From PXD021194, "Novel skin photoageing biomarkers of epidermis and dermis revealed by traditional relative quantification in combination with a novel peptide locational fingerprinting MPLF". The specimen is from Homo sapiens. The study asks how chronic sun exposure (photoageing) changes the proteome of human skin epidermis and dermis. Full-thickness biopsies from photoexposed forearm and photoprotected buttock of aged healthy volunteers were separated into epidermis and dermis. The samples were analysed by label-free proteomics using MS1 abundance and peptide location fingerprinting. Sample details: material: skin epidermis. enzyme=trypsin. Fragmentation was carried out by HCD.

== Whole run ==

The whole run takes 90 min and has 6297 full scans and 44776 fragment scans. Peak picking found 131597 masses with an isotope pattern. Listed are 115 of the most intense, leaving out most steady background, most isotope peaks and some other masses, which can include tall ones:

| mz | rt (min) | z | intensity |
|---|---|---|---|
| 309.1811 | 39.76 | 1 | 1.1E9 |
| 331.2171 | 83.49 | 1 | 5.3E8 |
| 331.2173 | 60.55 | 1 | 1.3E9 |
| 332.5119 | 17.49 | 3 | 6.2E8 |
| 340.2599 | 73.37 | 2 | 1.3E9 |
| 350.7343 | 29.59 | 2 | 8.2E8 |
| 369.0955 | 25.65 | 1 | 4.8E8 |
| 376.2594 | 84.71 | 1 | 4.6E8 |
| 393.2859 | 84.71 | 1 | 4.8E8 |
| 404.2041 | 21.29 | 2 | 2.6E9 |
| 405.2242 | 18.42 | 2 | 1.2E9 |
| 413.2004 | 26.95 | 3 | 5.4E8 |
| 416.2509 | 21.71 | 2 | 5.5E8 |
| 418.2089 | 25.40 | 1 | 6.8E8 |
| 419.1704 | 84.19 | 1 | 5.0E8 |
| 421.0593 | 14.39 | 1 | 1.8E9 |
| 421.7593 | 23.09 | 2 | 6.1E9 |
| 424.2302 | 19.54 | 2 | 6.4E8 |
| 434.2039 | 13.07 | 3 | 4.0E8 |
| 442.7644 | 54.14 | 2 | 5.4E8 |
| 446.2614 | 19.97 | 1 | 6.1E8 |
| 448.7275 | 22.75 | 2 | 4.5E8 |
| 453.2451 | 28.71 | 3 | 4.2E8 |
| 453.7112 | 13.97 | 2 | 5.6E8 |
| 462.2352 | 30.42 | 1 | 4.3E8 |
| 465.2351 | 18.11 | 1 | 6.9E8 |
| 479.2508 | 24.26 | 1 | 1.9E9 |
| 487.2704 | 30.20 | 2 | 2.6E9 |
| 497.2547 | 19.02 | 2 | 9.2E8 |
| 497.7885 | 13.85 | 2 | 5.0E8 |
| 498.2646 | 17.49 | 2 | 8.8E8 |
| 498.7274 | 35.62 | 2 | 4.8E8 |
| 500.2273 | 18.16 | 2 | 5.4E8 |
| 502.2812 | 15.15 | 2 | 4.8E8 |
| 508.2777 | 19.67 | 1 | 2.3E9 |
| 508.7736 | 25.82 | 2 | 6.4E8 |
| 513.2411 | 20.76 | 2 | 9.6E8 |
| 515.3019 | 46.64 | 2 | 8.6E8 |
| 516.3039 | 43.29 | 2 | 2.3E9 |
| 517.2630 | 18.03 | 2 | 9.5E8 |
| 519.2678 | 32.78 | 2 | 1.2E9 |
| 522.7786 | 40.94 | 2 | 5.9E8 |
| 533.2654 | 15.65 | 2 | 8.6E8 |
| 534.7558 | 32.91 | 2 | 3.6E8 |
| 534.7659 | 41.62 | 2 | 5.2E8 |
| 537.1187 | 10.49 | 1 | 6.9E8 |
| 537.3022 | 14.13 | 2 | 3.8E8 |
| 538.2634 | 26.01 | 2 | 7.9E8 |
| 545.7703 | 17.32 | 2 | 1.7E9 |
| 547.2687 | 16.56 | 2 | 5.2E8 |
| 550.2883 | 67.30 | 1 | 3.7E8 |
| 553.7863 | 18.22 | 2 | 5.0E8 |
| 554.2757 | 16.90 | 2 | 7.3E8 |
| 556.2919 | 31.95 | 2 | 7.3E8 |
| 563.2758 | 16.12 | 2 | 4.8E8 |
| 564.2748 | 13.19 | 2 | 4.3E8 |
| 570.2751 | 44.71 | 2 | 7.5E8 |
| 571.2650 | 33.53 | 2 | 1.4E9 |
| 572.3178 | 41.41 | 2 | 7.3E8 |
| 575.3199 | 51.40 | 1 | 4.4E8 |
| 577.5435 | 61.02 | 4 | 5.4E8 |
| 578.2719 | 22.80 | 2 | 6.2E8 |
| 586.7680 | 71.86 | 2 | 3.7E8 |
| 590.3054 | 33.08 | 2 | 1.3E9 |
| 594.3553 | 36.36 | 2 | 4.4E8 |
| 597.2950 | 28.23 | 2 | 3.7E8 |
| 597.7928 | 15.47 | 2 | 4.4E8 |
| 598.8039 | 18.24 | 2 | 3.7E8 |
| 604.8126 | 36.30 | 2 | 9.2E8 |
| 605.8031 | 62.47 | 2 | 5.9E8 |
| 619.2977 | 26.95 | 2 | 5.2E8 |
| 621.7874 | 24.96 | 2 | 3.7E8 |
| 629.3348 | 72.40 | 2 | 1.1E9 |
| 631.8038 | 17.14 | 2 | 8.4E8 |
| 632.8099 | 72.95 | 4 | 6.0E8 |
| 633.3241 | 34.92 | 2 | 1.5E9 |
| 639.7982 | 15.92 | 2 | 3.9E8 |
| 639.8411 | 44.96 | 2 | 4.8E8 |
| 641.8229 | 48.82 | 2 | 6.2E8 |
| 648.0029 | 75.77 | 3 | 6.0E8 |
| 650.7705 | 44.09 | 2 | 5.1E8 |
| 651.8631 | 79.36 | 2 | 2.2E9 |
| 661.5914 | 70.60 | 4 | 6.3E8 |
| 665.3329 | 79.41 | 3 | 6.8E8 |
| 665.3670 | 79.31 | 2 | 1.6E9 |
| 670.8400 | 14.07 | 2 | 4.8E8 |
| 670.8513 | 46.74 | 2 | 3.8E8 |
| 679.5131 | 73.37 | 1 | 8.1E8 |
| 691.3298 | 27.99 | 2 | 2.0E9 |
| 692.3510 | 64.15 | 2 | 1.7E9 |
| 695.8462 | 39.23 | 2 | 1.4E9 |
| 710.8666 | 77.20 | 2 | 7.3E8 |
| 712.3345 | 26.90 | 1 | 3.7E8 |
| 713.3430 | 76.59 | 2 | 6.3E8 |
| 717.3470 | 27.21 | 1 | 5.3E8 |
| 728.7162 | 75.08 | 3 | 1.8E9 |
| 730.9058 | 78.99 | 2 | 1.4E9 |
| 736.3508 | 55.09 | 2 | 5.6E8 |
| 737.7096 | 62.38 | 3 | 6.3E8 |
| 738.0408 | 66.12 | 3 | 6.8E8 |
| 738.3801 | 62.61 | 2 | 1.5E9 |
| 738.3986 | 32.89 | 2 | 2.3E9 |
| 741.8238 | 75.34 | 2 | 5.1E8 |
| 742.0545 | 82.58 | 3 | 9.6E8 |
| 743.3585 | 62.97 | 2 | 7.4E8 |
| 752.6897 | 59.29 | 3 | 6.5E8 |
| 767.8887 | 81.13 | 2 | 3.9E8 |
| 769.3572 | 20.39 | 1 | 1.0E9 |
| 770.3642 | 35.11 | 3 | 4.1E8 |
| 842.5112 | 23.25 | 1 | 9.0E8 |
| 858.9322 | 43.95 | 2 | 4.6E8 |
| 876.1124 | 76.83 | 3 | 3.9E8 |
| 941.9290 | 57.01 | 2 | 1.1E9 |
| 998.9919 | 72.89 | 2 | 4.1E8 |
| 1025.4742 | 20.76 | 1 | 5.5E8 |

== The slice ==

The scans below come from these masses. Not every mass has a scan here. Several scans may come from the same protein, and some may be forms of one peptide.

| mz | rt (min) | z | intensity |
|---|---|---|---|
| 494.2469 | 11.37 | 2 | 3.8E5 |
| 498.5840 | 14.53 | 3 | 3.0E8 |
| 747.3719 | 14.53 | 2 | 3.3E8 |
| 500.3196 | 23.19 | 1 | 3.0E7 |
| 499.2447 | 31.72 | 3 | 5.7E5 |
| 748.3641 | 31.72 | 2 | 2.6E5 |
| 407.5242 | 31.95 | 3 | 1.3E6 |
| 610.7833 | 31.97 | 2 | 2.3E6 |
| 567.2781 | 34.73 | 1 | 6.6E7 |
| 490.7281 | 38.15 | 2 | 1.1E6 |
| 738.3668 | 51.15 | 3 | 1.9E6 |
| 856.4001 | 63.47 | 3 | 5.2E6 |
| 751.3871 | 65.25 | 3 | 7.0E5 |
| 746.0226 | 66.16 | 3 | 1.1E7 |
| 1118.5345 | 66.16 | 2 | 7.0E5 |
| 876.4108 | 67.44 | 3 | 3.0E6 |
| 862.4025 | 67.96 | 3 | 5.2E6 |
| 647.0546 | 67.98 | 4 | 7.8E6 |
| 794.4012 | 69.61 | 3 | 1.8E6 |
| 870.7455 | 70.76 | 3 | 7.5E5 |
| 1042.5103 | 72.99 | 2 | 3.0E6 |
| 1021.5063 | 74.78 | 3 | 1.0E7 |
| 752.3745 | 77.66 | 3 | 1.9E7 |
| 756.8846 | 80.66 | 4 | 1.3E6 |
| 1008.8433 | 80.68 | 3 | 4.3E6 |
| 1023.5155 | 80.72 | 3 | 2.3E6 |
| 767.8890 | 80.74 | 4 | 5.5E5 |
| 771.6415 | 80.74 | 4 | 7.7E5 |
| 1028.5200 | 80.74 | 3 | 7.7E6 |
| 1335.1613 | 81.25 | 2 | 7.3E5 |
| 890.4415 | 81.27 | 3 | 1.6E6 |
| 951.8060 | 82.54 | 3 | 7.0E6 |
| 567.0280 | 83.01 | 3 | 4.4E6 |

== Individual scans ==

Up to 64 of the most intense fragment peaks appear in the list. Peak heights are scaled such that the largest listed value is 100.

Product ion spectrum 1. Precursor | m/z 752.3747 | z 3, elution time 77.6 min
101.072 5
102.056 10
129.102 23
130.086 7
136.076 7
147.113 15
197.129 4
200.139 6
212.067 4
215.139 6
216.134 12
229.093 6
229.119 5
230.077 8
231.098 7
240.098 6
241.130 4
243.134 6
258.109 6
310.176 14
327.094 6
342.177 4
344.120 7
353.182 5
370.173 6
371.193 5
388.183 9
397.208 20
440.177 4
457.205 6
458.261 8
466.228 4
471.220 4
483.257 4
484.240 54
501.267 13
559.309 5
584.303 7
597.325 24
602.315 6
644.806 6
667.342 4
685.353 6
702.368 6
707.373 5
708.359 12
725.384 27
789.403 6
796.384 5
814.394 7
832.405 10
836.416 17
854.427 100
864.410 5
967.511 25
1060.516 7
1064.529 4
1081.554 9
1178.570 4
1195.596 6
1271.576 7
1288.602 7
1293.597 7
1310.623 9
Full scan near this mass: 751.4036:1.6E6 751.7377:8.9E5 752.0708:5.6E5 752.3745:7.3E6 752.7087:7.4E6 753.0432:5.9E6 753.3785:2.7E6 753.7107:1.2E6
Plausible peptides:
  [Carbamyl]-SKELTTEIDNNIEQISSYK (tentative)
  SK[Carbamyl]ELTTEIDNNIEQISSYK (doubtful)
The fragments leave the site open.
From: Keratin, type I cytoskeletal 10 (KRT10, P13645) (or a close relative), if the peptide is right
Fragment assignments (best match):
854.427	y7
484.240	y4
725.384	y6
967.511	y8
597.325	y5
129.102	y1-H2O
397.208	y3
836.416	y7-H2O
147.113	y1
310.176	y2
501.267	b4
708.359	y6-NH3
102.056	immonium E
832.405	b7
1310.623	y11
1081.554	y9
388.183	b3
230.077	int(DN)
814.394	b7-H2O
1293.597	y11-NH3
136.076	immonium Y
1271.576	b11-NH3
1060.516	b9
1288.602	b11
130.086	y1-NH3
231.098	int(TE)
584.303	b5-H2O
344.120	int(DNN)
644.806	b11²⁺
602.315	b5
685.353	b6-H2O
1195.596	y10
240.098	int(EQ-H2O)
370.173	b3-H2O
258.109	int(EQ)
229.093	int(NN)
243.134	int(EL)
215.139	int(LT)
457.205	int(IDNN)
371.193	int(IEQ)
353.182	int(IEQ-H2O)
229.119	int(ID)
707.373	y6-H2O
101.072	immonium Q
342.177	int(NNI)
466.228	y4-H2O
1064.529	y9-NH3
471.220	int(NNIE)
197.129	int(LT-H2O)
241.130	b2-H2O
483.257	b4-H2O
1178.570	y10-NH3

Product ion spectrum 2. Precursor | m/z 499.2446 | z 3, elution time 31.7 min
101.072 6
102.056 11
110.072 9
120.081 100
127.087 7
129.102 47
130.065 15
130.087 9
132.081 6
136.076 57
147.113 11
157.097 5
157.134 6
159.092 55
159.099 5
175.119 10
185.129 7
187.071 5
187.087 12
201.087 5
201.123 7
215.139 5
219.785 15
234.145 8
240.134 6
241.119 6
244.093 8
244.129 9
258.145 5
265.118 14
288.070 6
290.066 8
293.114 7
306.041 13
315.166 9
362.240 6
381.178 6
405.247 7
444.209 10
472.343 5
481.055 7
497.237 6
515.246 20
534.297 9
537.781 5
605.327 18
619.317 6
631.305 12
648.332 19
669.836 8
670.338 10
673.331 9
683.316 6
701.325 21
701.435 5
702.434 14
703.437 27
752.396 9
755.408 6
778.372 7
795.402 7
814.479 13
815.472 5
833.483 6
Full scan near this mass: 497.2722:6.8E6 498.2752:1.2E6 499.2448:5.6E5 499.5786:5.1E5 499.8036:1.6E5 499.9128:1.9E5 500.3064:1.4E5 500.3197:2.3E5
Plausible peptides:
  KDAEAWFNEK[Carbamyl]SK (fairly confident)
From: Keratin, type I cytoskeletal 10 (KRT10, P13645) (or a close relative)
Fragment assignments:
120.081	immonium F
159.092	immonium W
129.102	y1-H2O
701.325	b6
515.246	b5
648.332	y5
631.305	y5-NH3
147.113	y1
102.056	immonium E
444.209	b4
244.129	b2
673.331	a6
315.166	b3
130.087	y1-NH3
234.145	y2
244.093	int(NE)
795.402	y6
778.372	y6-NH3
405.247	y3
497.237	b5-H2O
683.316	b6-H2O
187.071	int(DA)
201.087	int(AE)

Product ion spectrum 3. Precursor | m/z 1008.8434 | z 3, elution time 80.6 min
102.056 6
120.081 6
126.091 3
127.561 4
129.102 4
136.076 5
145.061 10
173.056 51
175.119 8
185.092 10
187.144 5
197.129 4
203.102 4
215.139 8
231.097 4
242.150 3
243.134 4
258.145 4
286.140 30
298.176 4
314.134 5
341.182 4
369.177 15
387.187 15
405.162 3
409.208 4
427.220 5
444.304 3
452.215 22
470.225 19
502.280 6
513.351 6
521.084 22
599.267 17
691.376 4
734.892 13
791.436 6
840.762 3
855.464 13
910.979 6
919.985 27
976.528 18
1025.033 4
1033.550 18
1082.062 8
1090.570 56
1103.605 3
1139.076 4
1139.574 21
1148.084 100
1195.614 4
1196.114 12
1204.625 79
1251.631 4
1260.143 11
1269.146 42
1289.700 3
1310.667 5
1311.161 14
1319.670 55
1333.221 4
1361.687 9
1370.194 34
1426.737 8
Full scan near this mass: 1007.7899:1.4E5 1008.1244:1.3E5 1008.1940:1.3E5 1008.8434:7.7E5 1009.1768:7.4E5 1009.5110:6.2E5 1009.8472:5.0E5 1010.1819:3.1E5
Plausible peptides:
  [Carbamyl]-ELTTEIDNNIEQISSYKSEITELRR (fairly confident)
From: Keratin, type I cytoskeletal 10 (KRT10, P13645) (or a close relative)
Fragment assignments:
1148.084	y19²⁺
1204.625	y20²⁺
1090.570	y18²⁺
1319.670	y22²⁺
173.056	b1
1269.146	y21²⁺
1370.194	y23²⁺
286.140	b2
919.985	y15²⁺
1139.574	y19-NH3²⁺
470.225	b4-H2O
1033.550	y17²⁺
976.528	y16²⁺
599.267	b5-H2O
387.187	b3
369.177	b3-H2O
1311.161	y22-NH3²⁺
734.892	y12²⁺
855.464	y14²⁺
1196.114	y20-NH3²⁺
1260.143	y21-H2O²⁺
185.092	int(TT-H2O)
145.061	a1
1361.687	y23-NH3²⁺
1082.062	y18-NH3²⁺
175.119	y1
1426.737	y24²⁺
215.139	int(LT)
502.280	y8²⁺
102.056	immonium E
791.436	y13²⁺
910.979	y15-H2O²⁺
1310.667	y22-H2O²⁺
136.076	immonium Y
187.144	int(LT-CO)
243.134	int(EI)
1139.076	y19-H2O²⁺
1195.614	y20-H2O²⁺
197.129	int(LT-H2O)
203.102	int(TT)
231.097	int(TE)
691.376	y11²⁺
258.145	a2
1025.033	y17-NH3²⁺
444.304	y3
242.150	int(QI)

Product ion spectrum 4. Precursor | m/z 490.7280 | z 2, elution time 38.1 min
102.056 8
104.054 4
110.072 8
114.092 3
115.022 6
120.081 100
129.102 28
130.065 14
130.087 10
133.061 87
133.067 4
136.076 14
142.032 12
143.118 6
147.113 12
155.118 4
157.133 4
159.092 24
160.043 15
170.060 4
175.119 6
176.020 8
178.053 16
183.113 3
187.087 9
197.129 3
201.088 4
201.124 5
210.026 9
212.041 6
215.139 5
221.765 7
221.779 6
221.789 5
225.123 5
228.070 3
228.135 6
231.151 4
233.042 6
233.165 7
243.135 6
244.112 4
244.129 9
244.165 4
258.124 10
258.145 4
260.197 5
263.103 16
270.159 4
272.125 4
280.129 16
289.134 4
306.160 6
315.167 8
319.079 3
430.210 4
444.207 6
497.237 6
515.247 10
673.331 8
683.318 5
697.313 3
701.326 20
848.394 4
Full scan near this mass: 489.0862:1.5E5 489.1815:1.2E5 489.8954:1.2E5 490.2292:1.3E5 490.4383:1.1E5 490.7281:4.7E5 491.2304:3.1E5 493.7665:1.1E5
Relative to scan 2, this peptide measures about 515.27 Da lighter. The peaks in common include that scan's b2, b3, b4, b5 and b6. Shifted by that mass: scan 2's y5 to 133.061 (y1 here), y6 to 280.129 (y2 here).
Plausible peptides:
  KDAEAWFN (confident)
From: Keratin, type I cytoskeletal 10 (KRT10, P13645) (or a close relative)
Fragment assignments:
120.081	immonium F
133.061	y1
159.092	immonium W
701.326	b6
280.129	y2
263.103	y2-NH3
258.124	b5²⁺
515.247	b5
244.129	b2
673.331	a6
102.056	immonium E
315.167	b3
497.237	b5-H2O
444.207	b4
683.318	b6-H2O
272.125	int(AEA)
201.088	int(AE)
848.394	b7

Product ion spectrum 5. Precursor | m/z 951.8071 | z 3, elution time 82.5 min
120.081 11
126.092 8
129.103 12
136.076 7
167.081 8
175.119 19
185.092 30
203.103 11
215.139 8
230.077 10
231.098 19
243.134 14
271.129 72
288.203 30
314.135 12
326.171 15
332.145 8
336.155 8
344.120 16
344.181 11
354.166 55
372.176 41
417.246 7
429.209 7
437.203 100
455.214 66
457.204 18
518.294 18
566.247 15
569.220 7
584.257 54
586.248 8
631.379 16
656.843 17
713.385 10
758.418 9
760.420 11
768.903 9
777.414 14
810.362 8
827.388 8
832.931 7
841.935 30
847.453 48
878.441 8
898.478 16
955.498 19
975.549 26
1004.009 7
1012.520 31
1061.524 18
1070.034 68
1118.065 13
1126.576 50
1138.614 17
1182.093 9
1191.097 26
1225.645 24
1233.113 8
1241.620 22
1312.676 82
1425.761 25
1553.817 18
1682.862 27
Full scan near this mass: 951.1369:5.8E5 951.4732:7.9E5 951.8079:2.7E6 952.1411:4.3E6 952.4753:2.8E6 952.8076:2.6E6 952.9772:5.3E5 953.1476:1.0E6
Plausible peptides:
  [Formyl]-ELTTEIDNNIEQISSYKSEITELR (fairly confident)
From: Keratin, type I cytoskeletal 10 (KRT10, P13645) (or a close relative)
Fragment assignments:
1312.676	y11
271.129	b2
1070.034	y18²⁺
455.214	b4-H2O
354.166	b3-H2O
584.257	b5-H2O
1126.576	y19²⁺
847.453	y7
372.176	b3
1012.520	y17²⁺
841.935	y14²⁺
288.203	y2
185.092	int(TT-H2O)
1682.862	y14
975.549	y8
1191.097	y20²⁺
1425.761	y12
1225.645	y10
1241.620	y21²⁺
955.498	y16²⁺
231.098	int(TE)
175.119	y1
518.294	y4
1061.524	y18-NH3²⁺
1553.817	y13
457.204	int(IDNN)
1138.614	y9
656.843	y11²⁺
631.379	y5
898.478	y15²⁺
344.120	int(DNN)
243.134	a2
777.414	y13²⁺
1118.065	y19-NH3²⁺
314.135	int(TTE-H2O)
760.420	y6
344.181	a3
203.103	int(TT)
230.077	int(DN)
713.385	y12²⁺
1182.093	y20-H2O²⁺
768.903	y13-NH3²⁺
332.145	int(TTE)
1233.113	y21-NH3²⁺
215.139	int(LT)
136.076	immonium Y
832.931	y14-H2O²⁺
1004.009	y17-NH3²⁺
417.246	y3

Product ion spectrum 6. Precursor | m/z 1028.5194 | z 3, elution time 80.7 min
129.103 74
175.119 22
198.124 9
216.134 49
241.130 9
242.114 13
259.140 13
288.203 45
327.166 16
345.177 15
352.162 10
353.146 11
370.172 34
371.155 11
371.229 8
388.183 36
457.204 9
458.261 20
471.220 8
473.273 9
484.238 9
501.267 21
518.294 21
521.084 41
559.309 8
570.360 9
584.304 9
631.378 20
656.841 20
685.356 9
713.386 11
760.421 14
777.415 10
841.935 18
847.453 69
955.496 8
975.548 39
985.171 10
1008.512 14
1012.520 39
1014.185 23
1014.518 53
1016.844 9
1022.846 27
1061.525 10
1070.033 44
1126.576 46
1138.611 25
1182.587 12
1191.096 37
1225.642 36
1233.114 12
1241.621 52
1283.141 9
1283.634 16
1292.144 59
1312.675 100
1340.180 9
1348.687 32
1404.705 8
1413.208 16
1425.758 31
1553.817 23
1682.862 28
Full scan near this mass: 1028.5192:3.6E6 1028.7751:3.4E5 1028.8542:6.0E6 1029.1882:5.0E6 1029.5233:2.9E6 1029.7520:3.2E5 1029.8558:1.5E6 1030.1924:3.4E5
Against scan 5, the neutral mass is about 230.14 Da heavier. The peaks in common include that scan's y14, y14²⁺, y16²⁺, y17²⁺, y18²⁺, y19²⁺, y20²⁺ and y21²⁺. Moved by the same mass: that scan's b2 to 501.267 (b4 here).
Plausible peptides:
  SK[Carbamyl]ELTTEIDNNIEQISSYKSEITELR (leaning)
  [Carbamyl]-SKELTTEIDNNIEQISSYKSEITELR (doubtful)
The fragments leave the site open.
From: Keratin, type I cytoskeletal 10 (KRT10, P13645) (or a close relative)
Fragment assignments (best match):
1312.675	y11
847.453	y7
1292.144	y22²⁺
1241.621	y21²⁺
216.134	int(KS)
1126.576	y19²⁺
288.203	y2
1070.033	y18²⁺
1012.520	y17²⁺
975.548	y8
1191.096	y20²⁺
388.183	b3
1225.642	y10
370.172	b3-H2O
1348.687	y23²⁺
1425.758	y12
1682.862	y14
1022.846	prec-NH3³⁺
1138.611	y9
1553.817	y13
175.119	y1
518.294	y4
501.267	b4
631.378	y5
656.841	y11²⁺
458.261	int(KSEI)
841.935	y14²⁺
1283.634	b22²⁺
327.166	int(KSE-H2O)
1413.208	y24²⁺
345.177	int(KSE)
760.421	y6
259.140	b2
242.114	b2-NH3
1182.587	y20-NH3²⁺
1233.114	y21-NH3²⁺
713.386	y12²⁺
371.155	b3-NH3
777.415	y13²⁺
1061.525	y18-NH3²⁺
484.238	b4-NH3
584.304	b5-H2O
1283.141	y22-H2O²⁺
1340.180	y23-NH3²⁺
241.130	b2-H2O
457.204	int(IDNN)
473.273	a4
198.124	int(KS-H2O)
685.356	b6-H2O
955.496	y16²⁺
1404.705	y24-NH3²⁺
471.220	int(NNIE)

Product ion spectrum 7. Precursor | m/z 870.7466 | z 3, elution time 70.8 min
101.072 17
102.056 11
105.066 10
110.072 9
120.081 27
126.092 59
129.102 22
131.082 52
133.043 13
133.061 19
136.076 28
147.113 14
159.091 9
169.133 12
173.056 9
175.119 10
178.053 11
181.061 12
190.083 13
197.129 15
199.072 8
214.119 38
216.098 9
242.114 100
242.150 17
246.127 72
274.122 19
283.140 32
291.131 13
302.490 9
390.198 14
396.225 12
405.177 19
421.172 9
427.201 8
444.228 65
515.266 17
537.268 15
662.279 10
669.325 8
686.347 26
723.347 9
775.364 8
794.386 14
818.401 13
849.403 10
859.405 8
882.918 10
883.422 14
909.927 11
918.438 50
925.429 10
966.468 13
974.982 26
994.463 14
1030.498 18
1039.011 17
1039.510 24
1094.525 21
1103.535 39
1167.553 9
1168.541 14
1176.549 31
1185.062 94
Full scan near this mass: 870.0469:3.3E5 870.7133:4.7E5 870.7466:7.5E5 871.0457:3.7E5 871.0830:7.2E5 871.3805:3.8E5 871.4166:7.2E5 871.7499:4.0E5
Plausible peptides:
  [Delta:H(2)C(2)]-SQYEQLAEQNRKDAEAWFNEK (tentative)
From: Keratin, type I cytoskeletal 10 (KRT10, P13645) (or a close relative), if the peptide is right
Fragment assignments:
242.114	b2
1185.062	y19²⁺
918.438	y15²⁺
1103.535	y18²⁺
214.119	a2
1176.549	y19-NH3²⁺
136.076	immonium Y
120.081	immonium F
974.982	y16²⁺
1039.510	y17²⁺ 13C
129.102	y1-H2O
1094.525	y18-H2O²⁺
405.177	b3
1030.498	y17-NH3²⁺
101.072	immonium Q
1039.011	y17²⁺
242.150	int(QL)
537.268	y4
994.463	y8
147.113	y1
883.422	y14²⁺ 13C
794.386	y6
390.198	y3
818.401	y13²⁺
966.468	y16-NH3²⁺
909.927	y15-NH3²⁺
102.056	immonium E
662.279	b5
882.918	y14²⁺
159.091	immonium W
421.172	int(QYE)
723.347	y5
775.364	b6

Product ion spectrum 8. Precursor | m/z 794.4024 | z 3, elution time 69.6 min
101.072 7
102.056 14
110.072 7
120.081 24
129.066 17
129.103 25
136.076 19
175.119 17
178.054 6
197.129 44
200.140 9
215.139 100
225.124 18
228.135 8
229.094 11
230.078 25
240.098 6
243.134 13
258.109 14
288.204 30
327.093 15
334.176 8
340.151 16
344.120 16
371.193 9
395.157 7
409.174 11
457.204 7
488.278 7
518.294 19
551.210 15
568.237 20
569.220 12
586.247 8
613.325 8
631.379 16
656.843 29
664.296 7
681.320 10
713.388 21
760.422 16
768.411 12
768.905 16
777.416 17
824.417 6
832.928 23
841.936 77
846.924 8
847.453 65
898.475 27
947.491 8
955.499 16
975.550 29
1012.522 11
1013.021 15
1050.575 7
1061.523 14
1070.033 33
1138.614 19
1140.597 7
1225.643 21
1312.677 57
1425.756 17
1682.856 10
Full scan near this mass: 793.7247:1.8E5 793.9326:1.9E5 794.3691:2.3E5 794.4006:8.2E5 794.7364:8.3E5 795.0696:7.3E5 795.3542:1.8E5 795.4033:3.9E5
Against scan 5, this peptide measures about 472.21 Da lighter. Recurring here: scan 5's y12²⁺, y13²⁺, y14, y14²⁺, y15²⁺, y16²⁺, y17²⁺ and y18²⁺.
Plausible peptides:
  EIDNNIEQISSYKSEITELR (confident)
From: Keratin, type I cytoskeletal 10 (KRT10, P13645) (or a close relative)
Fragment assignments:
215.139	a2
841.936	y14²⁺
847.453	y7
1312.677	y11
1070.033	y18²⁺
288.204	y2
656.843	y11²⁺
975.550	y8
898.475	y15²⁺
230.078	int(DN)
832.928	y14-H2O²⁺
1225.643	y10
713.388	y12²⁺
568.237	b5-H2O
1138.614	y9
518.294	y4
136.076	immonium Y
225.124	b2-H2O
1425.756	y12
777.416	y13²⁺
175.119	y1
344.120	int(DNN)
631.379	y5
340.151	b3-H2O
768.905	y13-NH3²⁺
760.422	y6
955.499	y16²⁺
1013.021	y17²⁺ 13C
258.109	int(EQ)
102.056	a1
1061.523	y18-NH3²⁺
243.134	b2
569.220	b5-NH3
768.411	y13-H2O²⁺
1012.522	y17²⁺
229.094	int(NN)
1682.856	y14
681.320	b6-H2O
371.193	int(IEQ)
200.140	int(NI-CO)
228.135	int(NI)
613.325	y10²⁺
586.247	b5
101.072	immonium Q
457.204	int(IDNN)
488.278	y8²⁺
240.098	int(EQ-H2O)

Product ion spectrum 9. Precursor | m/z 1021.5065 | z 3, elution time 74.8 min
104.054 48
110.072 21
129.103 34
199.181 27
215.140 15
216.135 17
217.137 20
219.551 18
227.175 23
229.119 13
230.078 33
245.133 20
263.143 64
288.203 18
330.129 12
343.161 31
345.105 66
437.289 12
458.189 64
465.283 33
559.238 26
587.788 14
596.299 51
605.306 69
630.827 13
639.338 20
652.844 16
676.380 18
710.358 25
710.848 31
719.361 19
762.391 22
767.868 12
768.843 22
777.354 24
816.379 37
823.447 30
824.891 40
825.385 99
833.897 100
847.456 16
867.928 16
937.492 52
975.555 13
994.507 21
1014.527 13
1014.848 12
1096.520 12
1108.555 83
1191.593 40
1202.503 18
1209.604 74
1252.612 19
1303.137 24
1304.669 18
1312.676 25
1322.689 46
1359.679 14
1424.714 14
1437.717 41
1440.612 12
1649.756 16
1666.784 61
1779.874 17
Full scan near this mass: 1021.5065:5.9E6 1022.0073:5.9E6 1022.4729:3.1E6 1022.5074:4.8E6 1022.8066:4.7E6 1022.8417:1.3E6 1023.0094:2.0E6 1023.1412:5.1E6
Plausible peptides:
  SKELTTEIDNNIEQISSYKSEITELR plus a sodium ion in place of a proton (+21.982 Da), site not determined (tentative)
From: Keratin, type I cytoskeletal 10 (KRT10, P13645) (or a close relative), if the peptide is right
Fragment assignments:
1312.676	y11
1303.137	y22²⁺
1252.612	y21²⁺
288.203	y2
216.135	b2
847.456	y7
1359.679	y23²⁺
975.555	y8

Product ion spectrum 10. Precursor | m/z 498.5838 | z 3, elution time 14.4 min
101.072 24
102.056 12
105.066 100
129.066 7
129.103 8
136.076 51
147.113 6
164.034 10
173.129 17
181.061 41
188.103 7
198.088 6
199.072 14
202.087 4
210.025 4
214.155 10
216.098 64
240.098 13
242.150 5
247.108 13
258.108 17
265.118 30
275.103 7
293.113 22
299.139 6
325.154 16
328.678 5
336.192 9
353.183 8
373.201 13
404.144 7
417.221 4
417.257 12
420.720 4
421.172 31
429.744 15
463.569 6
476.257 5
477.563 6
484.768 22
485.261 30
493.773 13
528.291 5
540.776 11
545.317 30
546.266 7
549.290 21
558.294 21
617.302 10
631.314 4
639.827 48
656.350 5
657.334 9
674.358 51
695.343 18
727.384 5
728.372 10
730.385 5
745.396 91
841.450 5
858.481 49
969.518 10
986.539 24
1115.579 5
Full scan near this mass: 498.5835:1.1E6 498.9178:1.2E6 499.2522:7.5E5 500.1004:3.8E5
Plausible peptides:
  SQYEQLAEQNRK (confident)
From: Keratin, type I cytoskeletal 10 (KRT10, P13645) (or a close relative)
Fragment assignments:
745.396	y6
216.098	b2
136.076	immonium Y
674.358	y5
858.481	y7
639.827	y10²⁺
421.172	int(QYE)
485.261	y8-NH3²⁺
265.118	int(YE-CO)
545.317	y4
101.072	immonium Q
986.539	y8
484.768	y8-H2O²⁺
293.113	int(YE)
558.294	y9²⁺
549.290	y9-H2O²⁺
695.343	y11-NH3²⁺
258.108	int(EQ)
429.744	y7²⁺
199.072	b2-NH3
240.098	int(EQ-H2O)
493.773	y8²⁺
373.201	y6²⁺
417.257	y3
102.056	immonium E
728.372	y6-NH3
969.518	y8-NH3
214.155	int(QL-CO)
657.334	y5-NH3
129.103	y1-H2O
275.103	int(YE-H2O)
188.103	a2
147.113	y1
198.088	b2-H2O
528.291	y4-NH3
1115.579	y9
727.384	y6-H2O
656.350	y5-H2O
841.450	y7-NH3
242.150	int(QL)
328.678	y5-H2O²⁺
631.314	y10-NH3²⁺

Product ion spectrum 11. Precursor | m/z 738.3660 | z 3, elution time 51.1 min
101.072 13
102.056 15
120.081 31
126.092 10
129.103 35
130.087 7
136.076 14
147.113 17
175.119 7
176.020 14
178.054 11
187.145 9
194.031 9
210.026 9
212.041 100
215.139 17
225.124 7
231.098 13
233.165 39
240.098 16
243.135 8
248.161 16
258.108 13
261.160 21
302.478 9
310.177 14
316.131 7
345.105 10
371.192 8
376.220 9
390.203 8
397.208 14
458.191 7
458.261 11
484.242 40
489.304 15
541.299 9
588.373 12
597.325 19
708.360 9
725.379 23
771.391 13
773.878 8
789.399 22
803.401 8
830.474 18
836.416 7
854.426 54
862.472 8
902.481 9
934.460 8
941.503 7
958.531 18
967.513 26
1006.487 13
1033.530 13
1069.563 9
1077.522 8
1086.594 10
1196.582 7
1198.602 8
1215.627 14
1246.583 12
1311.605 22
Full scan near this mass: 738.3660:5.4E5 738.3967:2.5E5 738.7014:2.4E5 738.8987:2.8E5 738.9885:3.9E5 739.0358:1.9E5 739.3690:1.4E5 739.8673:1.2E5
Plausible peptides:
  SKELTTEIDN[Deamidated]NIEQISSYK (tentative)
  SKELTTEIDNN[Deamidated]IEQISSYK (tentative)
The fragments leave the site open.
From: Keratin, type I cytoskeletal 10 (KRT10, P13645) (or a close relative)
Fragment assignments (best match):
854.426	y7
484.242	y4
129.103	y1-H2O
967.513	y8
725.379	y6
789.399	b7
1311.605	y11
597.325	y5
147.113	y1
102.056	immonium E
136.076	immonium Y
310.177	y2
397.208	y3
101.072	immonium Q
771.391	b7-H2O
1246.583	b11
458.261	b4
345.105	int(DN[Deamidated]N)
541.299	b5-H2O
708.360	y6-NH3
902.481	b8
371.192	int(IEQ)
836.416	y7-H2O
1196.582	y10
458.191	int(IDN[Deamidated]N)
130.087	y1-NH3

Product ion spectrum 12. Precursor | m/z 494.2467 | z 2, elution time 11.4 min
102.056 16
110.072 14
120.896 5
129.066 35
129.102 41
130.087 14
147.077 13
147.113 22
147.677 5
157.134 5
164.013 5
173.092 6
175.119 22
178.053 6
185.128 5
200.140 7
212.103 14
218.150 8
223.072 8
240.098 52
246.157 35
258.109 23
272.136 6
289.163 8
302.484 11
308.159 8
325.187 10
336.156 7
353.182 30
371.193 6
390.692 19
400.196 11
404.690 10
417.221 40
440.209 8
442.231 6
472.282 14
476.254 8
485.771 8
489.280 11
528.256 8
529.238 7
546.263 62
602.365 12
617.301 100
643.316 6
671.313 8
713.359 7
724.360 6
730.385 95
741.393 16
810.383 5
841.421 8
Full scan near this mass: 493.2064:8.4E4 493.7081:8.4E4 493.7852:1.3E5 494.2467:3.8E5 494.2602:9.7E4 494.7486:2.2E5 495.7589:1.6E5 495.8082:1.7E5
Plausible peptides:
  EQLAEQNR (confident)
From: Keratin, type I cytoskeletal 10 (KRT10, P13645) (or a close relative)
Fragment assignments:
617.301	y5
730.385	y6
546.263	y4
240.098	b2-H2O
417.221	y3
353.182	b3-H2O
258.109	b2
175.119	y1
102.056	a1
400.196	y3-NH3
528.256	y4-H2O
841.421	y7-NH3
289.163	y2
713.359	y6-NH3
529.238	y4-NH3
272.136	y2-NH3
442.231	b4
371.193	b3
185.128	int(LA)
157.134	int(LA-CO)

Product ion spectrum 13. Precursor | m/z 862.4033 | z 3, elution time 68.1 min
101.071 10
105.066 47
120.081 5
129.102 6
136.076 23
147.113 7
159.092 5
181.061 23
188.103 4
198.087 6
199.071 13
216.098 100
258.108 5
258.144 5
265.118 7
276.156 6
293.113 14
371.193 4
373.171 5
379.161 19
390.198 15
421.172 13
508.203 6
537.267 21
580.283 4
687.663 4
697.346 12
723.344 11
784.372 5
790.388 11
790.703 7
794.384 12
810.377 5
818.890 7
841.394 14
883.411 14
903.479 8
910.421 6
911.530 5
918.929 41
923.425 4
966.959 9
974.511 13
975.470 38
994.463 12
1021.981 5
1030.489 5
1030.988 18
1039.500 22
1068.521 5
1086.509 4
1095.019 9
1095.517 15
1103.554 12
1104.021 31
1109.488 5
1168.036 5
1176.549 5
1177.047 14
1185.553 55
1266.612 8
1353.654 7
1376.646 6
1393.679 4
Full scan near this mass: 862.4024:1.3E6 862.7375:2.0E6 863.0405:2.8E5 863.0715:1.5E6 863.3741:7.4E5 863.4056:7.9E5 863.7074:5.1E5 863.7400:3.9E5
Against scan 10, this peptide measures about 1091.46 Da heavier. The peaks in common include that scan's b2 and y1. Shifted by that mass, divided by the ion's charge: scan 10's y6²⁺ to 918.929 (y15²⁺ here), y7²⁺ to 975.470 (y16²⁺ here), y8²⁺ to 1039.500 (y17²⁺ here), y9²⁺ to 1104.021 (y18²⁺ here), y10²⁺ to 1185.553 (y19²⁺ here).
Plausible peptides:
  SQYEQLAEQN[Deamidated]RKDAEAWFNEK (fairly confident)
  SQYEQLAEQ[Deamidated]NRKDAEAWFNEK (doubtful)
The fragments leave the site open.
From: Keratin, type I cytoskeletal 10 (KRT10, P13645) (or a close relative)
Fragment assignments (best match):
216.098	b2
1185.553	y19²⁺
918.929	y15²⁺
975.470	y16²⁺
1104.021	y18²⁺
136.076	immonium Y
1039.500	y17²⁺
537.267	y4
379.161	b3
1030.988	y17-NH3²⁺
390.198	y3
1095.517	y18-NH3²⁺
293.113	int(YE)
1177.047	y19-NH3²⁺
883.411	y14²⁺
199.071	b2-NH3
421.172	int(QYE)
794.384	y6
697.346	y11²⁺
994.463	y8
723.344	y5
101.071	immonium Q
966.959	y16-NH3²⁺
1095.019	y18-H2O²⁺
818.890	y13²⁺
147.113	y1
265.118	int(YE-CO)
790.703	y19³⁺
198.087	b2-H2O
276.156	y2
129.102	y1-H2O
508.203	b4
1376.646	y11-NH3
910.421	y15-NH3²⁺
159.092	immonium W
258.108	int(EQ)
1109.488	y9
373.171	y3-NH3
1176.549	y19-H2O²⁺
120.081	immonium F
810.377	y13-NH3²⁺
258.144	y2-H2O
1030.489	y17-H2O²⁺
188.103	a2
1393.679	y11
923.425	y7
371.193	int(EQL)

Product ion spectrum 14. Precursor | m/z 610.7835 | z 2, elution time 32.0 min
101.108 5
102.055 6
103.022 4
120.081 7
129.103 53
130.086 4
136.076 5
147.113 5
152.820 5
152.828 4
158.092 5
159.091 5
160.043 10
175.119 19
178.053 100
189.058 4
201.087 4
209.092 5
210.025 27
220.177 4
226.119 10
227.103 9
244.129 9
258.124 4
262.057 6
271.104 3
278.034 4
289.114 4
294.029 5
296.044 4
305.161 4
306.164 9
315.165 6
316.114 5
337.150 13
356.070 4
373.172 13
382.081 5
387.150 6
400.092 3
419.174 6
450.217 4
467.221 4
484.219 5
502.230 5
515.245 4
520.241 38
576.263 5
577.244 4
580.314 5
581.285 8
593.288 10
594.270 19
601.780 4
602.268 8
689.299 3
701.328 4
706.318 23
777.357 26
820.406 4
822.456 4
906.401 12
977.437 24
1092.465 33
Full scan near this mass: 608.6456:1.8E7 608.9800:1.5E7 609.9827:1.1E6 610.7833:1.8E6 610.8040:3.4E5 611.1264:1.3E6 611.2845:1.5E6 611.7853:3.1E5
Compared with scan 4, the neutral mass is about 240.11 Da heavier. Shared peaks include scan 4's b2, b3, b5, b5²⁺ and b6. Shifted by that mass: that scan's y1 to 373.172 (y3 here), y2 to 520.241 (y4 here).
Plausible peptides:
  KDAEAWFN[Ammonia-loss]EK (leaning)
From: Keratin, type I cytoskeletal 10 (KRT10, P13645) (or a close relative), if the peptide is right
Fragment assignments:
129.103	y1-H2O
520.241	y4
1092.465	y9
777.357	y6
977.437	y8
706.318	y5
373.172	y3
906.401	y7
226.119	b2-H2O
244.129	b2
227.103	b2-NH3
602.268	prec-NH3²⁺
120.081	immonium F
387.150	int(DAEA)
315.165	b3
102.055	immonium E
316.114	int(DAE)
147.113	y1
101.108	a1
159.091	immonium W
502.230	y4-H2O
701.328	b6
515.245	b5
130.086	y1-NH3
601.780	prec-H2O²⁺
258.124	b5²⁺
689.299	y5-NH3

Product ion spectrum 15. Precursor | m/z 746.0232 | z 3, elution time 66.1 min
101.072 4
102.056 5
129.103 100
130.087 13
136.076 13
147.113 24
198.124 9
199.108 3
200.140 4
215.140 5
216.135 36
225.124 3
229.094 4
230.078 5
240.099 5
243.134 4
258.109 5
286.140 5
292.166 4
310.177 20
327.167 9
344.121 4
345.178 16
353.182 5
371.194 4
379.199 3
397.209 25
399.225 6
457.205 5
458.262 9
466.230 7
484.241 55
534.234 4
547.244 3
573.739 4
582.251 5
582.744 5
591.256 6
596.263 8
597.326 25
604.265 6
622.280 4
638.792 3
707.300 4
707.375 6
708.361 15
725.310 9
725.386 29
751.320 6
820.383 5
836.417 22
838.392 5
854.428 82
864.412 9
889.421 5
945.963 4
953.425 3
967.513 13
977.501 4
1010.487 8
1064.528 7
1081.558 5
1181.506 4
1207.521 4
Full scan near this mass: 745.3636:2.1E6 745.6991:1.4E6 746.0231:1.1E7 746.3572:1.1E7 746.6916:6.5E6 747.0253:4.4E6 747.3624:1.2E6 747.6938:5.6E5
Plausible peptides:
  SKELTTEIDNNIEQISSYK plus an aluminium ion in place of three protons (+23.958 Da), site not determined (fairly confident)
From: Keratin, type I cytoskeletal 10 (KRT10, P13645) (or a close relative)
Fragment assignments:
129.103	y1-H2O
854.428	y7
484.241	y4
216.135	b2
725.386	y6
397.209	y3
597.326	y5
147.113	y1
836.417	y7-H2O
310.177	y2
345.178	b3
708.361	y6-NH3
130.087	y1-NH3
967.513	y8
136.076	immonium Y
458.262	b4
327.167	b3-H2O
198.124	b2-H2O
1064.528	y9-NH3
466.230	y4-H2O
707.375	y6-H2O
258.109	int(EQ)
353.182	int(IEQ-H2O)
215.140	int(LT)
820.383	b14²⁺
102.056	immonium E
240.099	int(EQ-H2O)
1081.558	y9
229.094	int(NN)
292.166	y2-H2O
101.072	immonium Q
371.194	int(IEQ)
243.134	int(EL)
225.124	int(EL-H2O)
379.199	y3-H2O
199.108	y3²⁺

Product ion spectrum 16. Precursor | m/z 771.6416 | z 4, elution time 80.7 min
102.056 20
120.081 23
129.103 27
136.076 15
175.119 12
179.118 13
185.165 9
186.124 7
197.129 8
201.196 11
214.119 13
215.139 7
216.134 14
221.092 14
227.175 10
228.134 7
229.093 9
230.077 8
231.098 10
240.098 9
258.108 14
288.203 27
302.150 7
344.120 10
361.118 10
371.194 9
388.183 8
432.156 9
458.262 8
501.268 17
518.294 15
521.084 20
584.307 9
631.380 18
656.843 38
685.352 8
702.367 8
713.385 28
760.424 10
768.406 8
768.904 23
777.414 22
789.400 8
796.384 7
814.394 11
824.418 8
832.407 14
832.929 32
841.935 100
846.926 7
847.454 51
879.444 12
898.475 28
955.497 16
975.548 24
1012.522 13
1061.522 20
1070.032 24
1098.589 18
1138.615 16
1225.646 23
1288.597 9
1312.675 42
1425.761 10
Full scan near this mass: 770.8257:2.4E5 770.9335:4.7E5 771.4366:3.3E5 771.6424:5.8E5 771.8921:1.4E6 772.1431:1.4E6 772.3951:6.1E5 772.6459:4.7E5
Compared with scan 8, this peptide measures about 702.35 Da heavier. The peaks in common include that scan's y12, y12²⁺, y13²⁺, y14²⁺, y15²⁺, y16²⁺, y17²⁺ and y18²⁺. Moved by the same mass: scan 8's b5 to 1288.597 (b11 here).
Plausible peptides:
  [Carbamyl]-SKELTTEIDNNIEQISSYKSEITELR (leaning)
From: Keratin, type I cytoskeletal 10 (KRT10, P13645) (or a close relative), if the peptide is right
Fragment assignments:
841.935	y14²⁺
847.454	y7
1312.675	y11
656.843	y11²⁺
832.929	y14-H2O²⁺
713.385	y12²⁺
898.475	y15²⁺
288.203	y2
975.548	y8
1070.032	y18²⁺
768.904	y13-NH3²⁺
1225.646	y10
777.414	y13²⁺
1061.522	y18-NH3²⁺
102.056	immonium E
631.380	y5
501.268	b4
1138.615	y9
955.497	y16²⁺
136.076	immonium Y
518.294	y4
258.108	int(EQ)
832.407	b7
216.134	int(KS)
1012.522	y17²⁺
175.119	y1
814.394	b7-H2O
344.120	int(DNN)
760.424	y6
231.098	int(TE)
1425.761	y12
584.307	b5-H2O
240.098	int(EQ-H2O)
371.194	int(IEQ)
1288.597	b11
229.093	int(NN)
388.183	b3
230.077	int(DN)
197.129	int(LT-H2O)
685.352	b6-H2O
768.406	y13-H2O²⁺
458.262	int(KSEI)
228.134	int(NI)
215.139	int(LT)

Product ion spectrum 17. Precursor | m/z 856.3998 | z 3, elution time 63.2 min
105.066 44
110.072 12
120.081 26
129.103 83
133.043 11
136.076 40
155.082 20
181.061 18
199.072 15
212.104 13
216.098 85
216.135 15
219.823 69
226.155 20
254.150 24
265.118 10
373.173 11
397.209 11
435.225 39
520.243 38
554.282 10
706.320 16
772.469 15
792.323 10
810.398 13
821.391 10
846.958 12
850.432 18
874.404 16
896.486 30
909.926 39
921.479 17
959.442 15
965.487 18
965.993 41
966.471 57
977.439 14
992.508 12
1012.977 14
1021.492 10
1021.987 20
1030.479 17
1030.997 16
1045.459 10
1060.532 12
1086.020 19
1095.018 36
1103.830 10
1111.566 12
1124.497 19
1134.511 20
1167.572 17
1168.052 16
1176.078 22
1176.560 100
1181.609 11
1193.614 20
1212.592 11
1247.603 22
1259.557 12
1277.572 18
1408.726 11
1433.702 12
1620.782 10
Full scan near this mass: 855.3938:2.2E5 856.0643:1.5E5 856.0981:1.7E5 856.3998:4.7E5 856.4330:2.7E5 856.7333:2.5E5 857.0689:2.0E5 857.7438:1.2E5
Against scan 13, the neutral mass is about 18.01 Da lighter. Shared peaks include that scan's b2. Moved by the same mass, divided by the ion's charge: scan 13's y14²⁺ to 874.404, y15²⁺ to 909.926, y16²⁺ to 966.471, y18²⁺ to 1095.018, y19²⁺ to 1176.560.
Plausible peptides:
  SQYEQLAEQNRKDAEAWFN[Ammonia-loss]EK (leaning)
From: Keratin, type I cytoskeletal 10 (KRT10, P13645) (or a close relative), if the peptide is right
Fragment assignments:
1176.560	y19²⁺
216.098	b2
129.103	y1-H2O
966.471	y16²⁺
136.076	immonium Y
909.926	y15²⁺
520.243	y4
1095.018	y18²⁺
120.081	immonium F
1021.987	y17-NH3²⁺
1086.020	y18-H2O²⁺
706.320	y5
1168.052	y19-NH3²⁺
874.404	y14²⁺
199.072	b2-NH3
977.439	y8
373.173	y3
1021.492	y17-H2O²⁺

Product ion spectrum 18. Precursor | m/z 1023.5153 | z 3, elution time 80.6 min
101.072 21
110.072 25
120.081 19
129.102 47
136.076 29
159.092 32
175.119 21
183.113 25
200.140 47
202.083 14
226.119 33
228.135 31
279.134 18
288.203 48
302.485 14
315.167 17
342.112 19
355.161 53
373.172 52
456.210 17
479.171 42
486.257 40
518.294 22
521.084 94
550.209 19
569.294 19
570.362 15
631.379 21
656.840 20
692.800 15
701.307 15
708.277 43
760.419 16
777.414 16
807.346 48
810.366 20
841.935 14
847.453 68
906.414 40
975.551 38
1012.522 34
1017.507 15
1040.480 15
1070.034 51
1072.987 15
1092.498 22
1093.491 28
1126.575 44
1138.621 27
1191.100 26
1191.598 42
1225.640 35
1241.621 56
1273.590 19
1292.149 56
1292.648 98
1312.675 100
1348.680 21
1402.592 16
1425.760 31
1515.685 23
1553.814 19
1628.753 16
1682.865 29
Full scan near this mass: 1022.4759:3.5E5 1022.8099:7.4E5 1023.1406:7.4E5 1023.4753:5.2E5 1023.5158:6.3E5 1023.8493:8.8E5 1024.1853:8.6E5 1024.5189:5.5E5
Relative to scan 5, the neutral mass is about 215.12 Da heavier. Shared peaks include that scan's y13²⁺, y14, y14²⁺, y17²⁺, y18²⁺, y19²⁺, y20²⁺ and y21²⁺. Shifted by that mass: scan 5's b2 to 486.257 (b4 here).
Plausible peptides:
  [Formyl]-SKELTTEIDNNIEQISSYKSEITELR (fairly confident)
  SK[Formyl]ELTTEIDNNIEQISSYKSEITELR (doubtful)
The fragments leave the site open.
From: Keratin, type I cytoskeletal 10 (KRT10, P13645) (or a close relative)
Fragment assignments (best match):
1312.675	y11
1292.648	y22²⁺ 13C
847.453	y7
1241.621	y21²⁺
1292.149	y22²⁺
355.161	b3-H2O
373.172	b3
1070.034	y18²⁺
288.203	y2
200.140	int(NI-CO)
1126.575	y19²⁺
1191.598	y20²⁺ 13C
486.257	b4
975.551	y8
1225.640	y10
1012.522	y17²⁺
226.119	b2-H2O
1425.760	y12
228.135	int(NI)
1682.865	y14
136.076	immonium Y
1138.621	y9
1191.100	y20²⁺
518.294	y4
631.379	y5
101.072	immonium Q
175.119	y1
1348.680	y23²⁺
656.840	y11²⁺
569.294	b5-H2O
1553.814	y13
1273.590	b11
760.419	y6
777.414	y13²⁺
1017.507	prec-H2O³⁺
841.935	y14²⁺

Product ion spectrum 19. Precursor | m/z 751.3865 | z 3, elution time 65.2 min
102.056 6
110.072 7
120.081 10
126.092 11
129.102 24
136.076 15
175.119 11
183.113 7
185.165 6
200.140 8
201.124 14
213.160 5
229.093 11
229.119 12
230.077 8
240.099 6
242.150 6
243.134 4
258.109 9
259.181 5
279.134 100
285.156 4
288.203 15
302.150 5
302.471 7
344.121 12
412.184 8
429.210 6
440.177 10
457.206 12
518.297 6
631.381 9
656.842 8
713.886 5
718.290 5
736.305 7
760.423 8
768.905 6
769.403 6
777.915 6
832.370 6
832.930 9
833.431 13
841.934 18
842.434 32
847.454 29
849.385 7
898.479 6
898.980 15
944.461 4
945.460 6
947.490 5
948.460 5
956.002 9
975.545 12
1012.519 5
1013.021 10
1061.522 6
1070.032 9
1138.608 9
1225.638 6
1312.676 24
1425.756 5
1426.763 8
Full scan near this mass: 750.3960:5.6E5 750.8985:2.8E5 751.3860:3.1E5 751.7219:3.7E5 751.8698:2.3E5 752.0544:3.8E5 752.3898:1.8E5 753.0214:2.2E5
Relative to scan 8, the neutral mass is about 129.05 Da lighter. Recurring here: that scan's y10, y11, y11²⁺, y12, y14²⁺, y15²⁺, y17²⁺ and y18²⁺. Shifted by that mass: that scan's b5 to 457.206 (b4 here).
Plausible peptides:
  IDNNIEQISSYKSEITELR (confident)
From: Keratin, type I cytoskeletal 10 (KRT10, P13645) (or a close relative)
Fragment assignments:
842.434	y14²⁺ 13C
847.454	y7
1312.676	y11
841.934	y14²⁺
288.203	y2
136.076	immonium Y
201.124	a2
833.431	y14-NH3²⁺
975.545	y8
229.119	b2
457.206	b4
344.121	int(DNN)
175.119	y1
229.093	int(NN)
1013.021	y17²⁺ 13C
440.177	b4-NH3
832.930	y14-H2O²⁺
258.109	int(EQ)
631.381	y5
1138.608	y9
1070.032	y18²⁺
760.423	y6
1426.763	y12 13C
656.842	y11²⁺
230.077	int(DN)
769.403	y13-NH3²⁺ 13C
898.479	y15²⁺
242.150	int(QI)
1061.522	y18-NH3²⁺
240.099	int(EQ-H2O)
102.056	immonium E
768.905	y13-NH3²⁺
518.297	y4
429.210	a4
1225.638	y10
1425.756	y12
1012.519	y17²⁺
243.134	int(IE)

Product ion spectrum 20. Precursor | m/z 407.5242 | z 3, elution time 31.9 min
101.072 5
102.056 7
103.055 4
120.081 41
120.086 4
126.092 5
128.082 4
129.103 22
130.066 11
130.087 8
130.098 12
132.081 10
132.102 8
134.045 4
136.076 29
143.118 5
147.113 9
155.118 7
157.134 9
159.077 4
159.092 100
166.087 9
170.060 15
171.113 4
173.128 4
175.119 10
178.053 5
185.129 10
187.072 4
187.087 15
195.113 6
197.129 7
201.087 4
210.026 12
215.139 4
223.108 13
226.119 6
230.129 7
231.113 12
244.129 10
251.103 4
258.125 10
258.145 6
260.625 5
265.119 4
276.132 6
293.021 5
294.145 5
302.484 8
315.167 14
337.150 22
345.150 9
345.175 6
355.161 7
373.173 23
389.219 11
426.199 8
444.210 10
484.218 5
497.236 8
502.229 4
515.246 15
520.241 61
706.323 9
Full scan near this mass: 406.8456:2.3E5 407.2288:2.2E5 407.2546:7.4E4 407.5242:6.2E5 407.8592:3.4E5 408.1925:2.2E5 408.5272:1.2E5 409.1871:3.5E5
Relative to scan 4, this peptide measures about 240.11 Da heavier. Recurring here: scan 4's b2, b3, b4, b5 and b5²⁺. Moved by the same mass: scan 4's y1 to 373.173 (y3 here), y2 to 520.241 (y4 here).
Plausible peptides:
  KDAEAWFN[Ammonia-loss]EK (leaning)
From: Keratin, type I cytoskeletal 10 (KRT10, P13645) (or a close relative), if the peptide is right
Fragment assignments:
159.092	immonium W
520.241	y4
120.081	immonium F
373.173	y3
129.103	y1-H2O
515.246	b5
187.087	y3²⁺
315.167	b3
258.125	b5²⁺
244.129	b2
444.210	b4
706.323	y5
345.150	y5-NH3²⁺
147.113	y1
497.236	b5-H2O
426.199	b4-H2O
130.087	y1-NH3
102.056	immonium E
355.161	y3-H2O
258.145	y2-H2O
226.119	b2-H2O
260.625	y4²⁺
502.229	y4-H2O
201.087	int(AE)
187.072	int(DA)
159.077	int(DA-CO)

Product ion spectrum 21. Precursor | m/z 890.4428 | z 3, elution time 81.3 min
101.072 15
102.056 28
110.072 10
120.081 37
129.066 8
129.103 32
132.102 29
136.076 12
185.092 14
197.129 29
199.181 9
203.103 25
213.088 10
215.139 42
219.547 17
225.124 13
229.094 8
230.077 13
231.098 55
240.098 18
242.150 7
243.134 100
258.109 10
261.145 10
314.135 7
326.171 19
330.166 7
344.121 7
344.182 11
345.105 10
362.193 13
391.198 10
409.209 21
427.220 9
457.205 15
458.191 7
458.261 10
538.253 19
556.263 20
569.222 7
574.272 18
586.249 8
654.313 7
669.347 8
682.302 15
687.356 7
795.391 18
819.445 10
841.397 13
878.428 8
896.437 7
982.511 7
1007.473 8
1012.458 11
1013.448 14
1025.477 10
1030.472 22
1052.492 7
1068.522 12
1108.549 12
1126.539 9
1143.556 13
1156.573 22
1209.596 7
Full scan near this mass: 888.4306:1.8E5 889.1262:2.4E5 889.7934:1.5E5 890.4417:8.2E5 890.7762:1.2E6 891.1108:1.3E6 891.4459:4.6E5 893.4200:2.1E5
Plausible peptides:
  ELTTEIDNNIEQISSYKSEITEL (confident)
From: Keratin, type I cytoskeletal 10 (KRT10, P13645) (or a close relative)
Fragment assignments:
243.134	b2
231.098	int(TE)
215.139	a2
132.102	y1
102.056	a1
203.103	int(TT)
1156.573	y10
1030.472	b9
556.263	b5-H2O
326.171	b3-H2O
574.272	b5
240.098	int(EQ-H2O)
457.205	int(IDNN)
101.072	immonium Q
1013.448	b9-NH3
185.092	int(TT-H2O)
362.193	y3
230.077	int(DN)
1143.556	b10
225.124	b2-H2O
136.076	immonium Y
1012.458	b9-H2O
344.182	b3
261.145	y2
819.445	y7
213.088	int(TE-H2O)
458.261	int(KSEI)
258.109	int(EQ)
427.220	b4-H2O
669.347	b6-H2O
229.094	int(NN)
687.356	b6
344.121	int(DNN)
242.150	int(QI)
982.511	y8
330.166	int(SEI)

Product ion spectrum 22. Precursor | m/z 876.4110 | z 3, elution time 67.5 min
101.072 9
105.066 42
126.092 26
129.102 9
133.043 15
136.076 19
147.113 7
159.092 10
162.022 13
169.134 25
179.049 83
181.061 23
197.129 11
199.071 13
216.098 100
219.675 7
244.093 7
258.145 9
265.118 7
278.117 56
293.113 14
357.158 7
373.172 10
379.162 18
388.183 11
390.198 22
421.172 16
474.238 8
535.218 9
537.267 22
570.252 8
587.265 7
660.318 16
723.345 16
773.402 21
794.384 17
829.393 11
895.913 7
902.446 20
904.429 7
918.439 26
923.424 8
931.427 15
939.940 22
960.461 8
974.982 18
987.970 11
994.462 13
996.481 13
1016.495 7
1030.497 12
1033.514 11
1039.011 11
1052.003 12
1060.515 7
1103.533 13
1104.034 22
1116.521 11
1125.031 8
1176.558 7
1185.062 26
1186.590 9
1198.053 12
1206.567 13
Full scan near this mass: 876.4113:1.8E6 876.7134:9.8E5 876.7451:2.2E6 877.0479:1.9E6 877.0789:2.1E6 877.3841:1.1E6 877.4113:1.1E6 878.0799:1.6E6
Compared with scan 13, the neutral mass is about 42.02 Da heavier. The peaks in common include scan 13's b3, y1, y3, y4, y5, y6, y7 and y8. Shifted by that mass, divided by the ion's charge: scan 13's y14²⁺ to 904.429, y15²⁺ to 939.940, y16²⁺ to 996.481, y17²⁺ to 1060.515, y18²⁺ to 1125.031.
Plausible peptides:
  SQYEQLAEQNRK[Carbamyl]DAEAWFNEK (fairly confident)
From: Keratin, type I cytoskeletal 10 (KRT10, P13645) (or a close relative)
Fragment assignments:
216.098	b2
390.198	y3
939.940	y15²⁺
537.267	y4
136.076	immonium Y
379.162	b3
794.384	y6
421.172	int(QYE)
723.345	y5
293.113	int(YE)
199.071	b2-NH3
994.462	y8
1206.567	y19²⁺
996.481	y16²⁺
1198.053	y19-NH3²⁺
1052.003	y17-NH3²⁺
1116.521	y18-NH3²⁺
987.970	y16-NH3²⁺
373.172	y3-NH3
159.092	immonium W
129.102	y1-H2O
258.145	y2-H2O
101.072	immonium Q
1125.031	y18²⁺
923.424	y7
265.118	int(YE-CO)
147.113	y1
244.093	int(NE)
1060.515	y17²⁺
904.429	y14²⁺
895.913	y14-NH3²⁺

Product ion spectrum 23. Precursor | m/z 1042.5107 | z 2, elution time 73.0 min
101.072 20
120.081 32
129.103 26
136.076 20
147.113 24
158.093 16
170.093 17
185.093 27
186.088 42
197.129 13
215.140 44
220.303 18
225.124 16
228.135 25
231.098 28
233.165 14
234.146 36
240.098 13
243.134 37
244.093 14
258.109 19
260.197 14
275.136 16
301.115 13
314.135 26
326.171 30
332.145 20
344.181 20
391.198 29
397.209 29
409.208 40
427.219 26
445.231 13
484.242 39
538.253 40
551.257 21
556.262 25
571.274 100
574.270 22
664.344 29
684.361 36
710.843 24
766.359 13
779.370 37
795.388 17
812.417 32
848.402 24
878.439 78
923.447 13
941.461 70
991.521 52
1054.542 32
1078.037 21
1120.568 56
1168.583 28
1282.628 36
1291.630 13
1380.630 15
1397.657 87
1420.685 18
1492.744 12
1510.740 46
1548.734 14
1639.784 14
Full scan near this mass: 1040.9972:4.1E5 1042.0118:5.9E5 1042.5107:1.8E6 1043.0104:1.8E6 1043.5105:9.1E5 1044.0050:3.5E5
Relative to scan 21, this peptide measures about 585.30 Da lighter. Recurring here: scan 21's b2, b3 and b5. Shifted by that mass: scan 21's y7 to 234.146 (y2 here), y8 to 397.209 (y3 here), y10 to 571.274 (y5 here).
Plausible peptides:
  ELTTEIDNNIEQISSYKS (confident)
From: Keratin, type I cytoskeletal 10 (KRT10, P13645) (or a close relative)
Fragment assignments:
571.274	y5
1397.657	y12
941.461	y8
1510.740	y13
215.140	a2
484.242	y4
243.134	b2
234.146	y2
1282.628	y11
684.361	y6
812.417	y7
1054.542	y9
326.171	b3-H2O
397.209	y3
231.098	int(TE)
1168.583	y10
427.219	b4-H2O
314.135	int(TTE-H2O)
228.135	int(NI)
556.262	b5-H2O
574.270	b5
136.076	immonium Y
344.181	b3
101.072	immonium Q
332.145	int(TTE)
258.109	int(EQ)
795.388	y7-NH3
225.124	b2-H2O
1380.630	y12-NH3
1639.784	y14
240.098	int(EQ-H2O)
445.231	b4
923.447	y8-H2O
1492.744	y13-H2O

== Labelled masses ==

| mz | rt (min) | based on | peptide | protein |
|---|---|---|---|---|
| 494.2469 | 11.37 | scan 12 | EQLAEQNR | KRT10 (or a close relative) |
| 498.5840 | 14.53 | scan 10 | SQYEQLAEQNRK | KRT10 (or a close relative) |
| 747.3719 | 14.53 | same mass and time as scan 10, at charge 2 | SQYEQLAEQNRK | KRT10 (or a close relative) |
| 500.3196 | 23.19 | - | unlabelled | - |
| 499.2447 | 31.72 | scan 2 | KDAEAWFNEK[Carbamyl]SK | KRT10 (or a close relative) |
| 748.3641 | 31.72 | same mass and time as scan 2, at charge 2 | KDAEAWFNEK[Carbamyl]SK | KRT10 (or a close relative) |
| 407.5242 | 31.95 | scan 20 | KDAEAWFN[Ammonia-loss]EK (uncertain) | KRT10 (or a close relative), if the peptide is right |
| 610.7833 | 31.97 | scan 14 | KDAEAWFN[Ammonia-loss]EK (uncertain) | KRT10 (or a close relative), if the peptide is right |
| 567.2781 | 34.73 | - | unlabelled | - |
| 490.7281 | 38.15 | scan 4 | KDAEAWFN | KRT10 (or a close relative) |
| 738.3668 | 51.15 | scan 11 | SKELTTEIDN[Deamidated]NIEQISSYK (site uncertain) | KRT10 (or a close relative) |
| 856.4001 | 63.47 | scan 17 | SQYEQLAEQNRKDAEAWFN[Ammonia-loss]EK (uncertain) | KRT10 (or a close relative), if the peptide is right |
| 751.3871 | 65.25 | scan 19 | IDNNIEQISSYKSEITELR | KRT10 (or a close relative) |
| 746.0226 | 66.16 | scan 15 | SKELTTEIDNNIEQISSYK and an aluminium ion in place of three protons (+23.958 Da), position not fixed by the fragments | KRT10 (or a close relative) |
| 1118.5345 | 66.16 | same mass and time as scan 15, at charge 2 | SKELTTEIDNNIEQISSYK and an aluminium ion in place of three protons (+23.958 Da), position not fixed by the fragments | KRT10 (or a close relative) |
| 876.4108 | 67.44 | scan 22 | SQYEQLAEQNRK[Carbamyl]DAEAWFNEK | KRT10 (or a close relative) |
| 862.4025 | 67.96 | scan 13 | SQYEQLAEQN[Deamidated]RKDAEAWFNEK (site uncertain) | KRT10 (or a close relative) |
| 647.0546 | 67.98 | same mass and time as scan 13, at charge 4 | SQYEQLAEQN[Deamidated]RKDAEAWFNEK (site uncertain) | KRT10 (or a close relative) |
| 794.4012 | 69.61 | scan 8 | EIDNNIEQISSYKSEITELR | KRT10 (or a close relative) |
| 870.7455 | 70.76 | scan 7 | [Delta:H(2)C(2)]-SQYEQLAEQNRKDAEAWFNEK (uncertain) | KRT10 (or a close relative), if the peptide is right |
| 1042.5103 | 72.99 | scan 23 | ELTTEIDNNIEQISSYKS | KRT10 (or a close relative) |
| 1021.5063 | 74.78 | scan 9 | SKELTTEIDNNIEQISSYKSEITELR plus a sodium ion in place of a proton (+21.982 Da), site not determined (only a guess) | KRT10 (or a close relative), if the peptide is right |
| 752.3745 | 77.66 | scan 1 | [Carbamyl]-SKELTTEIDNNIEQISSYK (uncertain) | KRT10 (or a close relative), if the peptide is right |
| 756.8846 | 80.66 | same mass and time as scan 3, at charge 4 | [Carbamyl]-ELTTEIDNNIEQISSYKSEITELRR | KRT10 (or a close relative) |
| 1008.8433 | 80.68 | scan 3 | [Carbamyl]-ELTTEIDNNIEQISSYKSEITELRR | KRT10 (or a close relative) |
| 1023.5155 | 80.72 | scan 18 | [Formyl]-SKELTTEIDNNIEQISSYKSEITELR (site uncertain) | KRT10 (or a close relative) |
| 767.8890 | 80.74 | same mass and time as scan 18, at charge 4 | [Formyl]-SKELTTEIDNNIEQISSYKSEITELR (site uncertain) | KRT10 (or a close relative) |
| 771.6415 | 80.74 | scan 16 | [Carbamyl]-SKELTTEIDNNIEQISSYKSEITELR (uncertain) | KRT10 (or a close relative), if the peptide is right |
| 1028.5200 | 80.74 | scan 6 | SK[Carbamyl]ELTTEIDNNIEQISSYKSEITELR (site uncertain) | KRT10 (or a close relative) |
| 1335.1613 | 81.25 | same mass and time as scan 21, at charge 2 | ELTTEIDNNIEQISSYKSEITEL | KRT10 (or a close relative) |
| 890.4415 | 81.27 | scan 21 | ELTTEIDNNIEQISSYKSEITEL | KRT10 (or a close relative) |
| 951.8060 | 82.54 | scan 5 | [Formyl]-ELTTEIDNNIEQISSYKSEITELR | KRT10 (or a close relative) |
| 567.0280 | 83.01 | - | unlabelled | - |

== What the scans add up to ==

- Scans 2, 3, 4, 5, 6, 8, 10, 11, 12, 13, 15, 18, 19, 21, 22 and 23: 13 peptides of Keratin, type I cytoskeletal 10 (KRT10, P13645). These scans cover residues 323-370 of its 584 residues. 1 of the peptides could also come from a close relative. Scans 1, 7, 9, 14, 16, 17 and 20 may belong here too.